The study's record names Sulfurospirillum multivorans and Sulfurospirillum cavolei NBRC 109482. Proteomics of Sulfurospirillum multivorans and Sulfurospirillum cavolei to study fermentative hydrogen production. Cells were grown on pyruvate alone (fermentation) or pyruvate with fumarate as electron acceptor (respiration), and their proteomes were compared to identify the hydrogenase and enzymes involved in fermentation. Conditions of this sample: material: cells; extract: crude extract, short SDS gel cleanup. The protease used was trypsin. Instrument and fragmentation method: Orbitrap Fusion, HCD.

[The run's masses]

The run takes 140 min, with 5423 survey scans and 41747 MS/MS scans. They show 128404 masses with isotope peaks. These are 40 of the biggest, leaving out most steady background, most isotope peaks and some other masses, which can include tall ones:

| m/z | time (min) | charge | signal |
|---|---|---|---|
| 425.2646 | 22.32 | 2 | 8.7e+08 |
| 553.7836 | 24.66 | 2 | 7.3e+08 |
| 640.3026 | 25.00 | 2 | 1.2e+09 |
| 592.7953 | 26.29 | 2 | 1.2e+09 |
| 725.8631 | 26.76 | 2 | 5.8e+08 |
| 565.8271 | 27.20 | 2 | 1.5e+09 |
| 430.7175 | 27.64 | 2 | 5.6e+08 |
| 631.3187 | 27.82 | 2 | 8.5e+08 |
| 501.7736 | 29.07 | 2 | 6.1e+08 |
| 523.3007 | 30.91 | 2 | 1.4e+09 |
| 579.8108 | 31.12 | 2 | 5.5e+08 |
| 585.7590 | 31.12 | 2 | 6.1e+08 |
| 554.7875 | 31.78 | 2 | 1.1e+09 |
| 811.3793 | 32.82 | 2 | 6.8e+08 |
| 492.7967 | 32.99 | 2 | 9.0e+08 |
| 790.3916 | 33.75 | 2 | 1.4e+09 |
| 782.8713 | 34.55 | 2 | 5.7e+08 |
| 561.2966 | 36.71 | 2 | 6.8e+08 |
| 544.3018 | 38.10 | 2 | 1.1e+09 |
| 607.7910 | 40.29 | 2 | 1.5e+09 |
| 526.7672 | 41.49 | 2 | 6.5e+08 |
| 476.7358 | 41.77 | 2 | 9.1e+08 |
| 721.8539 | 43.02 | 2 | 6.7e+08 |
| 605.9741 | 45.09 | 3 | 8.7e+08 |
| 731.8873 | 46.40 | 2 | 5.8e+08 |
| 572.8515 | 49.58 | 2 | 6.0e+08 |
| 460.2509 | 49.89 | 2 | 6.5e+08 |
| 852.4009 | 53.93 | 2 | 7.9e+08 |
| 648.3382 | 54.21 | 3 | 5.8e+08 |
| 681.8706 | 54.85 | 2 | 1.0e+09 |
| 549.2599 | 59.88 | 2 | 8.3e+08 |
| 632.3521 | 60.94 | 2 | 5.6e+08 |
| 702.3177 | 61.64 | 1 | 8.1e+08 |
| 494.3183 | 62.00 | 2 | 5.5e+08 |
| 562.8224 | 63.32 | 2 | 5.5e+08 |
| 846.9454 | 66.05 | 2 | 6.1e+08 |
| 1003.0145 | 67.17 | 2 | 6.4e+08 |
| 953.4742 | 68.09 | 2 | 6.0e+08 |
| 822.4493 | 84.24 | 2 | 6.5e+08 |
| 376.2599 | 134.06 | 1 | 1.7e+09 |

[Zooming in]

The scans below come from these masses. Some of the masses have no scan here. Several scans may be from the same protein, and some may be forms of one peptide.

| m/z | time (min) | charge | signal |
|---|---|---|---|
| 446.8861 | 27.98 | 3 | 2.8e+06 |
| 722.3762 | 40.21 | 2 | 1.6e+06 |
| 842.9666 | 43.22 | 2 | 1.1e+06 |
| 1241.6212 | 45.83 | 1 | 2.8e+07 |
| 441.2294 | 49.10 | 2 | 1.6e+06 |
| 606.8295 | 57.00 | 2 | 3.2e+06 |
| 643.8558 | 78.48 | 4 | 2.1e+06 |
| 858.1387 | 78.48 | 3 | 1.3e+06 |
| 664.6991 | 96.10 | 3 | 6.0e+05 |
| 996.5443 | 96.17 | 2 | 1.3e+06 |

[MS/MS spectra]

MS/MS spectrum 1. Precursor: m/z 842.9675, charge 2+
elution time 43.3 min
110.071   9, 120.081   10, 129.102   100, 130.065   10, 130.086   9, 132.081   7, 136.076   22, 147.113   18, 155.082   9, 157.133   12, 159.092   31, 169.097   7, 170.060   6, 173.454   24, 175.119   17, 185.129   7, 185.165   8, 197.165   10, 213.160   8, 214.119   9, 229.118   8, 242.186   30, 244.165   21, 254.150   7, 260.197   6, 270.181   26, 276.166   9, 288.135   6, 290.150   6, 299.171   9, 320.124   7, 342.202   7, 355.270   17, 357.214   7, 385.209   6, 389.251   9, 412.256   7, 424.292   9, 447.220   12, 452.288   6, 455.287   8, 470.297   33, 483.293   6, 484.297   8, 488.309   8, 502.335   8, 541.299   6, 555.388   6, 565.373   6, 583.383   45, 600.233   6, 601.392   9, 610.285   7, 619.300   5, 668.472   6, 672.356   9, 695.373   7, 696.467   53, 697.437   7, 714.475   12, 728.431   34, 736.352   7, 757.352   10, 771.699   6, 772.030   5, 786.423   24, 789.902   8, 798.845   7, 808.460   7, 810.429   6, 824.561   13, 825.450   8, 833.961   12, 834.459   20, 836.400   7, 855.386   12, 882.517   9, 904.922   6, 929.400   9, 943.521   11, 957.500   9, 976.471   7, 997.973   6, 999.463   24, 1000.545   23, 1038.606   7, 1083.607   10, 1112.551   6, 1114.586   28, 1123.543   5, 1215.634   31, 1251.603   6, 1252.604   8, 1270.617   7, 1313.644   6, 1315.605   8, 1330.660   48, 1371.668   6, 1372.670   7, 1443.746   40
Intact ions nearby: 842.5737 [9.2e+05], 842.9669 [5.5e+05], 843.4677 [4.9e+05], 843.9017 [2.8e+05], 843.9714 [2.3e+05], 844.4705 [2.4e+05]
Best hit: IKIDTNGTNPELLTR, probability 99%
Matched peaks: 175.12 -> y_1, 242.19 -> b_2, 276.17 -> y_2, 355.27 -> b_3, 357.21 -> int. KID, 389.25 -> y_3, 452.29 -> b_4-H2O, 470.30 -> b_4, 502.34 -> y_4, 728.43 -> y_6, 786.42 -> y_14^2, 825.45 -> b_8-H2O, 833.96 -> p-H2O^2, 834.46 -> p-NH3^2, 943.52 -> y_8, 957.50 -> b_9, 1000.55 -> y_9, 1114.59 -> y_10, 1215.63 -> y_11, 1313.64 -> y_12-NH3, 1330.66 -> y_12, 1443.75 -> y_13
Likely also present: ALQTGTIYTDDSSAIK, 2+, precursor 842.43. Ions: 147.11 -> y_1, 185.13 -> b_2, 260.20 -> y_2, 836.40 -> y_8, 999.46 -> y_9, 1112.55 -> y_10, 1270.62 -> y_12, 1371.67 -> y_13

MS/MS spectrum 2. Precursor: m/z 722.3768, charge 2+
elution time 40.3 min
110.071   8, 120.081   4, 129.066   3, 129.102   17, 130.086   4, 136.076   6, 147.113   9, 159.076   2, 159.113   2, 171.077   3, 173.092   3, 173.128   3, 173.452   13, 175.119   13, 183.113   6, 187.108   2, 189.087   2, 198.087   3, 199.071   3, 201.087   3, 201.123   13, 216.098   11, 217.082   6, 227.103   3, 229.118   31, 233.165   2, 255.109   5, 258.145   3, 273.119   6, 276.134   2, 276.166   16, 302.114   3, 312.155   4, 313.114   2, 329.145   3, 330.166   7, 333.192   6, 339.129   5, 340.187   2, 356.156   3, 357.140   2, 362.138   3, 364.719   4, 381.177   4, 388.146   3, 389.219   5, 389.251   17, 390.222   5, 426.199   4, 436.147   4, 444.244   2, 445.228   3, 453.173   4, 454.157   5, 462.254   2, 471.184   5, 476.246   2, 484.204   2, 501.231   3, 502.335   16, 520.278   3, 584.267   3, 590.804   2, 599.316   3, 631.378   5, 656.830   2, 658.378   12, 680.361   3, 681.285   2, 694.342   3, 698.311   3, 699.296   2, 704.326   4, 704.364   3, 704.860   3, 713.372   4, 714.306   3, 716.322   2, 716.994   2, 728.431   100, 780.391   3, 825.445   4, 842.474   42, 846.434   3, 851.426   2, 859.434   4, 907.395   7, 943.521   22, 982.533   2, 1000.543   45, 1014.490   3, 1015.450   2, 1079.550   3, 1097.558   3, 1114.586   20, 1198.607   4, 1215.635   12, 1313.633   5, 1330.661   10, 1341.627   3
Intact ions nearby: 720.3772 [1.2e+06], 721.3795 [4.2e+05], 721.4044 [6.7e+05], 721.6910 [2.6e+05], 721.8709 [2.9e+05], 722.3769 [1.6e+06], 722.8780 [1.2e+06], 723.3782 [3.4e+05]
Against scan 1, the neutral mass is about 241.18 Da lighter. The peaks in common include scan 1's y_3, y_4, y_6, y_8, y_9, y_10, y_11 and y_12. Moved by the same mass: scan 1's b_4 to 229.12 (b_2 here), b_9 to 716.32 (b_7 here).
Best hit: IDTNGTNPELLTR, probability 99%
Matched peaks: 159.08 -> int. GT, 175.12 -> y_1, 189.09 -> int. DT-CO, 198.09 -> int. TN-H2O, 199.07 -> int. DT-H2O, 201.12 -> a_2, 216.10 -> int. TN, 217.08 -> int. DT, 227.10 -> int. PE, 229.12 -> b_2, 255.11 -> int. TNG-H2O, 273.12 -> int. TNG, 276.17 -> y_2, 312.16 -> b_3-H2O, 330.17 -> b_3, 340.19 -> int. PEL, 364.72 -> y_6^2, 388.15 -> int. DTNG, 389.25 -> y_3, 426.20 -> b_4-H2O, 484.20 -> b_5-NH3, 501.23 -> b_5, 502.34 -> y_4, 584.27 -> b_6-H2O, 599.32 -> y_11-H2O^2, 631.38 -> y_5, 656.83 -> y_12-H2O^2, 698.31 -> b_7-H2O, 699.30 -> b_7-NH3, 713.37 -> p-H2O^2, 716.32 -> b_7, 728.43 -> y_6, 825.45 -> y_7-NH3, 842.47 -> y_7, 943.52 -> y_8, 982.53 -> y_9-H2O, 1000.54 -> y_9, 1097.56 -> y_10-NH3, 1114.59 -> y_10, 1198.61 -> y_11-NH3, 1215.64 -> y_11, 1313.63 -> y_12-NH3, 1330.66 -> y_12

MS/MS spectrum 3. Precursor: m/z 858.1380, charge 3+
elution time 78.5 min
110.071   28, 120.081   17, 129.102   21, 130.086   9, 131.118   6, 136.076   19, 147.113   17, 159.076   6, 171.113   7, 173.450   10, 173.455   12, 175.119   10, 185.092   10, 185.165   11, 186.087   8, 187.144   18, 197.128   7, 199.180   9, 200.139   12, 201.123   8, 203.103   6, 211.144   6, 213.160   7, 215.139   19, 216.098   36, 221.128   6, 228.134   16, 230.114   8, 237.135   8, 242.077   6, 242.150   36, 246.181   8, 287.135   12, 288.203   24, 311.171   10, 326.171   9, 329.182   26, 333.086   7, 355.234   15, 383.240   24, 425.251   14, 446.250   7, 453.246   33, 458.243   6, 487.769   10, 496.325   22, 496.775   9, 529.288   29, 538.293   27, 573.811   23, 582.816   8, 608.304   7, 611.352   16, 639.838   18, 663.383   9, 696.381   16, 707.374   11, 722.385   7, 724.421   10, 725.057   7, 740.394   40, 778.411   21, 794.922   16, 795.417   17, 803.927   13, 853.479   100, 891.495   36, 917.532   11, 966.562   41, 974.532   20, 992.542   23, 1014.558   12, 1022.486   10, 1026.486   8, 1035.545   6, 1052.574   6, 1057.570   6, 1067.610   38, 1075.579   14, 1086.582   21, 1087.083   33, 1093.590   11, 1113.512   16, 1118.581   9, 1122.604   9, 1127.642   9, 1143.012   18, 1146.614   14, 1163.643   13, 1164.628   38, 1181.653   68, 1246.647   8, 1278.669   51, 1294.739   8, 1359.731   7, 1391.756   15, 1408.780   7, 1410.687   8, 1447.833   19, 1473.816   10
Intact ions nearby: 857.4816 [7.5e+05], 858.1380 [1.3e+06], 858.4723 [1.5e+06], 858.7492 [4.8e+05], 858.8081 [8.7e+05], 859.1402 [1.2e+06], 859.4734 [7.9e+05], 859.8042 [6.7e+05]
Best hit: TTLHPDLLTTANINTIIEDLHVK, probability 99%
Matched peaks: 110.07 -> immonium H, 129.10 -> y_1-H2O, 130.09 -> y_1-NH3, 147.11 -> y_1, 185.09 -> b_2-H2O, 186.09 -> int. AN, 187.14 -> int. TL-CO, 197.13 -> int. TL-H2O, 200.14 -> int. NI-CO, 203.10 -> b_2, 215.14 -> int. TL, 216.10 -> int. NT, 228.13 -> int. NI, 237.14 -> int. HV, 246.18 -> y_2, 287.14 -> int. TAN, 311.17 -> int. INT-H2O, 326.17 -> int. PDL, 329.18 -> int. INT, 383.24 -> y_3, 425.25 -> a_4, 446.25 -> b_8^2, 453.25 -> b_4, 487.77 -> b_9-H2O^2, 496.33 -> y_4, 496.78 -> b_9^2, 538.29 -> b_10-H2O^2, 573.81 -> b_11-H2O^2, 582.82 -> b_11^2, 611.35 -> y_5, 639.84 -> b_12^2, 696.38 -> b_13^2, 722.39 -> y_6-H2O, 740.39 -> y_6, 778.41 -> b_7, 794.92 -> b_15-H2O^2, 795.42 -> b_15-NH3^2, 803.93 -> b_15^2, 853.48 -> y_7, 891.50 -> b_8, 966.56 -> y_8, 974.53 -> b_9-H2O, 992.54 -> b_9, 1067.61 -> y_9, 1075.58 -> b_10-H2O, 1086.58 -> b_20-H2O^2, 1087.08 -> b_20-NH3^2, 1093.59 -> b_10, 1146.61 -> b_11-H2O, 1163.64 -> y_10-H2O, 1164.63 -> b_11, 1181.65 -> y_10, 1278.67 -> b_12, 1294.74 -> y_11, 1391.76 -> b_13, 1408.78 -> y_12

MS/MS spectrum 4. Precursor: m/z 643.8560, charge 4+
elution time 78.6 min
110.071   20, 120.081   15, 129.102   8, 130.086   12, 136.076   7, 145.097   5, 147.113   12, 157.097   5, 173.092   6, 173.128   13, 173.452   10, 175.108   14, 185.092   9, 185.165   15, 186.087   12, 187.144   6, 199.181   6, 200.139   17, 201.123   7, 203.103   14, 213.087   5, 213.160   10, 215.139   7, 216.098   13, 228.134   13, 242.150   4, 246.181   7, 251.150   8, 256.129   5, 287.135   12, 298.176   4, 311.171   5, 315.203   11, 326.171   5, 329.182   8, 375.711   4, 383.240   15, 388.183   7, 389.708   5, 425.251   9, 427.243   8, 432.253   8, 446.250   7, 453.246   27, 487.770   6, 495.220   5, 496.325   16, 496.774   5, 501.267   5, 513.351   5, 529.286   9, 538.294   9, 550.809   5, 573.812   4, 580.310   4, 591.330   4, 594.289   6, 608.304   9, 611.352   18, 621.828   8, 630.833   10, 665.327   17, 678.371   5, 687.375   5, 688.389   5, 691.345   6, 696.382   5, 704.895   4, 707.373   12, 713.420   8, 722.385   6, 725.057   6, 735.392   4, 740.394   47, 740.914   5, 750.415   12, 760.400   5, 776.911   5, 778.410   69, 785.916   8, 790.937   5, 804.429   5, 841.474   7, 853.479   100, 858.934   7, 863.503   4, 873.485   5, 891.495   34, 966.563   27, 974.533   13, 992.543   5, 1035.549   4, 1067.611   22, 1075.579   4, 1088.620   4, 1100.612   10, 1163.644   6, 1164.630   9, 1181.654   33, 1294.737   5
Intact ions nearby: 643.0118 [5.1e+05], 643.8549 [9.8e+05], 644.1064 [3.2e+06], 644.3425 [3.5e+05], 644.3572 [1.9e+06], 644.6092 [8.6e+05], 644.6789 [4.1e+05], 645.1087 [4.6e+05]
Same neutral mass as scan 3, in a different charge state and at about the same time. The peaks in common include that scan's y_4, y_5, y_6, y_7, y_8, y_9, y_10 and y_11.
Best hit: TTLHPDLLTTANINTIIEDLHVK, probability 99%
Matched peaks: 110.07 -> immonium H, 129.10 -> y_1-H2O, 130.09 -> y_1-NH3, 145.10 -> int. TA-CO, 147.11 -> y_1, 173.09 -> int. TA, 175.11 -> a_2, 185.09 -> b_2-H2O, 186.09 -> int. AN, 187.14 -> int. TL-CO, 200.14 -> int. NI-CO, 203.10 -> b_2, 213.09 -> int. PD, 215.14 -> int. TL, 216.10 -> int. NT, 228.13 -> int. NI, 246.18 -> y_2, 251.15 -> int. LH, 287.14 -> int. TAN, 298.18 -> b_3-H2O, 311.17 -> int. INT-H2O, 326.17 -> int. PDL, 329.18 -> int. INT, 383.24 -> y_3, 388.18 -> int. TTAN, 389.71 -> b_7^2, 425.25 -> a_4, 427.24 -> y_7^2, 432.25 -> y_11^3, 446.25 -> b_8^2, 453.25 -> b_4, 487.77 -> b_9-H2O^2, 495.22 -> int. EDLH, 496.33 -> y_4, 496.77 -> b_9^2, 538.29 -> b_10-H2O^2, 573.81 -> b_11-H2O^2, 591.33 -> y_10^2, 611.35 -> y_5, 630.83 -> b_12-H2O^2, 665.33 -> b_6, 687.38 -> b_13-H2O^2, 696.38 -> b_13^2, 704.90 -> y_12^2, 722.39 -> y_6-H2O, 740.39 -> y_6, 750.42 -> a_7, 760.40 -> b_7-H2O, 778.41 -> b_7, 790.94 -> y_14^2, 853.48 -> y_7, 863.50 -> a_8, 873.49 -> b_8-H2O, 891.50 -> b_8, 966.56 -> y_8, 974.53 -> b_9-H2O, 992.54 -> b_9, 1067.61 -> y_9, 1075.58 -> b_10-H2O, 1163.64 -> y_10-H2O, 1164.63 -> b_11, 1181.65 -> y_10, 1294.74 -> y_11

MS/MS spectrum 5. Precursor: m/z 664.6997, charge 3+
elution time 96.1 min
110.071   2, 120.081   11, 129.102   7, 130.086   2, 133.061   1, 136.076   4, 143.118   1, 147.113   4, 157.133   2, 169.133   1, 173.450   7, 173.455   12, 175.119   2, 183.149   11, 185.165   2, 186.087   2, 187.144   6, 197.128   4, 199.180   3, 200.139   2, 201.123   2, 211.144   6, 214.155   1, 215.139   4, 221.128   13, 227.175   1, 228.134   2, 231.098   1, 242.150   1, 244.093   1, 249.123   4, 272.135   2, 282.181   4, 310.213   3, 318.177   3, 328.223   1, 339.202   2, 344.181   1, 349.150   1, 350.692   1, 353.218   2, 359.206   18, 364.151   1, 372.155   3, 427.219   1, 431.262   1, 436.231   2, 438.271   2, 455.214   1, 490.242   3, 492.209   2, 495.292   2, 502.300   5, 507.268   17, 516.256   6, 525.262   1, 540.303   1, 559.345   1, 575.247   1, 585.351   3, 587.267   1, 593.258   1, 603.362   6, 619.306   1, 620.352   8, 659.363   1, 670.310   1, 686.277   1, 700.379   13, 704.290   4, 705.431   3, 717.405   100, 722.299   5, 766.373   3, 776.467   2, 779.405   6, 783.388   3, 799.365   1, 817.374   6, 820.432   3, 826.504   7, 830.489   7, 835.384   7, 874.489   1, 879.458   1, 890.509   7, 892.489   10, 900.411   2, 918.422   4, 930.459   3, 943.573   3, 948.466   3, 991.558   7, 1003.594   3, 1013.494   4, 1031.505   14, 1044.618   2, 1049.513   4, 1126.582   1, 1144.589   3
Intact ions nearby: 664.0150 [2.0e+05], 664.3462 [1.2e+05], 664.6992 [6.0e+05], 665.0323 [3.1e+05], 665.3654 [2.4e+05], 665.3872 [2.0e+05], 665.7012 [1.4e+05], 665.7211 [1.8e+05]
Best hit: TFDQTELLTLIPIAFRN, probability 99%
Matched peaks: 120.08 -> immonium F, 133.06 -> y_1, 183.15 -> int. IP-CO, 187.14 -> int. LT-CO, 197.13 -> int. LT-H2O, 199.18 -> int. LL-CO, 211.14 -> int. IP, 215.14 -> int. LT, 221.13 -> a_2, 227.18 -> int. LL, 231.10 -> int. TE, 244.09 -> int. DQ, 249.12 -> b_2, 272.14 -> y_2-NH3, 282.18 -> int. PIA, 310.21 -> int. LLT-H2O, 328.22 -> int. LLT, 344.18 -> int. TEL, 350.69 -> y_6-NH3^2, 359.21 -> y_6^2, 364.15 -> b_3, 436.23 -> y_3, 490.24 -> y_4-NH3, 492.21 -> b_4, 507.27 -> y_4, 575.25 -> b_5-H2O, 585.35 -> int. PIAFR, 593.26 -> b_5, 620.35 -> y_5, 700.38 -> y_6-NH3, 704.29 -> b_6-H2O, 717.41 -> y_6, 722.30 -> b_6, 817.37 -> b_7-H2O, 830.49 -> y_7, 835.38 -> b_7, 930.46 -> b_8-H2O, 943.57 -> y_8, 948.47 -> b_8, 1031.51 -> b_9-H2O, 1044.62 -> y_9, 1049.51 -> b_9, 1144.59 -> b_10-H2O

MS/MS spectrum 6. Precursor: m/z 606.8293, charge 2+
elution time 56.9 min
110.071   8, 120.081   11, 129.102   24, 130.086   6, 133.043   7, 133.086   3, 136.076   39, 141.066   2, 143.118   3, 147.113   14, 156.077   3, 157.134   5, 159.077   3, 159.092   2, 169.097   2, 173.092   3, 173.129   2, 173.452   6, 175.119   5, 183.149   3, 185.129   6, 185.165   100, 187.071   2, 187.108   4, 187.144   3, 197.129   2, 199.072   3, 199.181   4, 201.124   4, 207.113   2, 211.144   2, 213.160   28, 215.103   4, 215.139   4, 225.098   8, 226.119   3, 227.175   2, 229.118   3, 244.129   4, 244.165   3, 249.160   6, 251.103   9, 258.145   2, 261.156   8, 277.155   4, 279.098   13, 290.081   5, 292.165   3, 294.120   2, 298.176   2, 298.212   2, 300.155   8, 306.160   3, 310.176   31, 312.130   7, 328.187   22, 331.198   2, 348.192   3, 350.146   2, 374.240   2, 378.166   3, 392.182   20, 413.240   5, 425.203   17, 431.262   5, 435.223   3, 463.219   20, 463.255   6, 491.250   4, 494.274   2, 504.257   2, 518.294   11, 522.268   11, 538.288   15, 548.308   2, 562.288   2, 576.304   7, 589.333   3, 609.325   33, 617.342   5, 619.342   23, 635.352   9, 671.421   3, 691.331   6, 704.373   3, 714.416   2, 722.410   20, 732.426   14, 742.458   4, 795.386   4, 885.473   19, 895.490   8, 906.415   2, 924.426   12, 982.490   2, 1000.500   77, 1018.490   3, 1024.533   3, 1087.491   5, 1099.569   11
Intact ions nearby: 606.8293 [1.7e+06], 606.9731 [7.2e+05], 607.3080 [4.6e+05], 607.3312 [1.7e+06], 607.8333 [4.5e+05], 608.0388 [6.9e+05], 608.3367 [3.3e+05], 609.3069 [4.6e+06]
Best hit: LVDYIALDYK, probability 99%
Matched peaks: 129.10 -> y_1-H2O, 130.09 -> y_1-NH3, 136.08 -> immonium Y, 147.11 -> y_1, 157.13 -> int. IA-CO, 185.13 -> int. IA, 185.17 -> a_2, 187.11 -> int. VD-CO, 201.12 -> int. LD-CO, 213.16 -> b_2, 215.10 -> int. VD, 229.12 -> int. LD, 249.16 -> int. YI-CO, 251.10 -> int. DY-CO, 277.16 -> int. YI, 279.10 -> int. DY, 292.17 -> y_2-H2O, 298.21 -> int. IAL, 300.16 -> int. ALD, 310.18 -> y_2, 328.19 -> b_3, 348.19 -> int. YIA, 378.17 -> int. VDY, 392.18 -> int. DYI, 413.24 -> int. IALD, 425.20 -> y_3, 463.22 -> int. DYIA, 463.26 -> a_4, 491.25 -> b_4, 538.29 -> y_4, 609.33 -> y_5, 722.41 -> y_6, 885.47 -> y_7, 982.49 -> y_8-H2O, 1000.50 -> y_8, 1099.57 -> y_9
Likely also present: SHSPILC[Carbamidomethyl]EYLTSGLNK, 3+, precursor 606.97. Ions: 225.10 -> b_2, 261.16 -> y_2, 312.13 -> b_3, 374.24 -> y_3, 431.26 -> y_4, 518.29 -> y_5, 522.27 -> b_5, 619.34 -> y_6, 635.35 -> b_6, 732.43 -> y_7, 795.39 -> b_7, 895.49 -> y_8, 924.43 -> b_8, 1024.53 -> y_9, 1087.49 -> b_9

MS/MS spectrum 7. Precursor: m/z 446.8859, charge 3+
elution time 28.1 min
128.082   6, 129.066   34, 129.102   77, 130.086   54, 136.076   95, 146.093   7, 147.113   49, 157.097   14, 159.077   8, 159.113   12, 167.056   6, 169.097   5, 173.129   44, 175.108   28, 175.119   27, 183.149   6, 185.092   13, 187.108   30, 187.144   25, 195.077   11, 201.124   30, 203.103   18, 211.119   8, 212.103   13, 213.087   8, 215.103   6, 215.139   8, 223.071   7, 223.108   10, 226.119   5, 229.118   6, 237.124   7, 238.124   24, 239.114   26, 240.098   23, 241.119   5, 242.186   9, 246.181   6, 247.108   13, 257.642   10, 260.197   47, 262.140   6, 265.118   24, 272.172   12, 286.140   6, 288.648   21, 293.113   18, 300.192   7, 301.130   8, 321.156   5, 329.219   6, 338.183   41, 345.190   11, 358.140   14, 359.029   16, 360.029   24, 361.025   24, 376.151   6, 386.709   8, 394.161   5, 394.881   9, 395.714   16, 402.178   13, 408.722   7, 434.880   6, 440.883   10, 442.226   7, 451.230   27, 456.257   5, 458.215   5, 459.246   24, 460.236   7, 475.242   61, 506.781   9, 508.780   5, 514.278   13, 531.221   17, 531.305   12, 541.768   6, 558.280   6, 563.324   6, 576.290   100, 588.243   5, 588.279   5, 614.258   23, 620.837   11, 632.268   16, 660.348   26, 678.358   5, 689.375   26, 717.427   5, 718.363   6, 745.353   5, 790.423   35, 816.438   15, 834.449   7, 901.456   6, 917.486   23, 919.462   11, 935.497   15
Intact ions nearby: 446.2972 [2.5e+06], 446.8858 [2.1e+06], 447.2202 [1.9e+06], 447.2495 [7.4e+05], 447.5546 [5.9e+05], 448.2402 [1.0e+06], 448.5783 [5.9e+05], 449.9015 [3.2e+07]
Best hit: QQYETLTHYR, probability 99%
Matched peaks: 136.08 -> immonium Y, 175.12 -> y_1, 238.12 -> y_3^2, 239.11 -> b_2-H2O, 240.10 -> b_2-NH3, 288.65 -> y_4^2, 321.16 -> y_2-NH3, 338.18 -> y_2, 345.19 -> y_5^2, 376.15 -> int. YET-H2O, 386.71 -> y_6-H2O^2, 394.16 -> int. YET, 395.71 -> y_6^2, 402.18 -> b_3-H2O, 440.88 -> p-H2O^3, 451.23 -> y_7-H2O^2, 458.22 -> y_3-NH3, 460.24 -> y_7^2, 475.24 -> y_3, 531.22 -> b_4-H2O, 541.77 -> y_8^2, 558.28 -> y_4-H2O, 576.29 -> y_4, 632.27 -> b_5-H2O, 689.38 -> y_5, 745.35 -> b_6-H2O, 790.42 -> y_6, 901.46 -> y_7-H2O, 919.46 -> y_7

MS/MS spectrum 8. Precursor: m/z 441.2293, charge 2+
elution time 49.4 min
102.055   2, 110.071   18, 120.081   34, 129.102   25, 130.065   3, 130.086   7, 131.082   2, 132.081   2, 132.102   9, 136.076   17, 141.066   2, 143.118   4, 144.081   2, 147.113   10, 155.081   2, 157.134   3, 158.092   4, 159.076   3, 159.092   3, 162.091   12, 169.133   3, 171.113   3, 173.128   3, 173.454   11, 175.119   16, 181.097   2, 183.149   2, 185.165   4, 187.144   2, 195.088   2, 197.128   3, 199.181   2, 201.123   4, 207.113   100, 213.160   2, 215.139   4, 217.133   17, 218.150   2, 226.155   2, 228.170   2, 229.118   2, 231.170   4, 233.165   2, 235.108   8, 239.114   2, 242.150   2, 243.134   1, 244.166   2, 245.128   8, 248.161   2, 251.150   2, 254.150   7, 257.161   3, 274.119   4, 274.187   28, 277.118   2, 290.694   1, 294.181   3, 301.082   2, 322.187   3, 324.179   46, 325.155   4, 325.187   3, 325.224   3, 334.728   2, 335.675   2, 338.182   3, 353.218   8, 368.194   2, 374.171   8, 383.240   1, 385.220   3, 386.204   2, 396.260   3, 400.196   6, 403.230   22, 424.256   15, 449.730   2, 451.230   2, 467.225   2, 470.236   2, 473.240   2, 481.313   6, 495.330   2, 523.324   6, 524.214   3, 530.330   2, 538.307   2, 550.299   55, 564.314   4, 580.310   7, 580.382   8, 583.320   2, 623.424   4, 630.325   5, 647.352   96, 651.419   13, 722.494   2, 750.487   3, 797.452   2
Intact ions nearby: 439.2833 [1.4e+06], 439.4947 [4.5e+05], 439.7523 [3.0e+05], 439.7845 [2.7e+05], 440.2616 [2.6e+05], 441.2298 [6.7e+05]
Best hit: SFPFEVR, probability 99%
Matched peaks: 102.06 -> immonium E, 120.08 -> immonium F, 158.09 -> y_1-NH3, 175.12 -> y_1, 201.12 -> int. EV-CO, 207.11 -> a_2, 217.13 -> int. FP-CO, 229.12 -> int. EV, 235.11 -> b_2, 245.13 -> int. FP, 257.16 -> y_2-NH3, 274.19 -> y_2, 277.12 -> int. FE, 324.18 -> y_5^2, 374.17 -> int. PFE, 385.22 -> y_3-H2O, 386.20 -> y_3-NH3, 403.23 -> y_3, 473.24 -> int. PFEV, 550.30 -> y_4, 630.33 -> y_5-NH3, 647.35 -> y_5

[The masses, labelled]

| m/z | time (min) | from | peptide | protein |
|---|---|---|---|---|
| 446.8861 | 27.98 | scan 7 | QQYETLTHYR | nrdC |
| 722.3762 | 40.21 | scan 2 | IDTNGTNPELLTR | nrdC |
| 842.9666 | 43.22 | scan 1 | IKIDTNGTNPELLTR | nrdC |
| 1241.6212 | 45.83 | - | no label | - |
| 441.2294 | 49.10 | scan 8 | SFPFEVR | nrdC |
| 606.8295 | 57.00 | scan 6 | LVDYIALDYK | nrdC |
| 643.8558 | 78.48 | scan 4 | TTLHPDLLTTANINTIIEDLHVK | nrdC |
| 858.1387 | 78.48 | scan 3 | TTLHPDLLTTANINTIIEDLHVK | nrdC |
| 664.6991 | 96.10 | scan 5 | TFDQTELLTLIPIAFRN | nrdC |
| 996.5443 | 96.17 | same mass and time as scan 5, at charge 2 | TFDQTELLTLIPIAFRN | nrdC |

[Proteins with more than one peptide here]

- Scans 1, 2, 3, 4, 5, 6, 7 and 8: 7 peptides of Ribonucleotide reductase of class III (Anaerobic), activating protein (nrdC, A0AA86DWZ0). These scans cover residues 99-113, 119-128, 132-141, 157-186 and 213-229 of its 229 residues.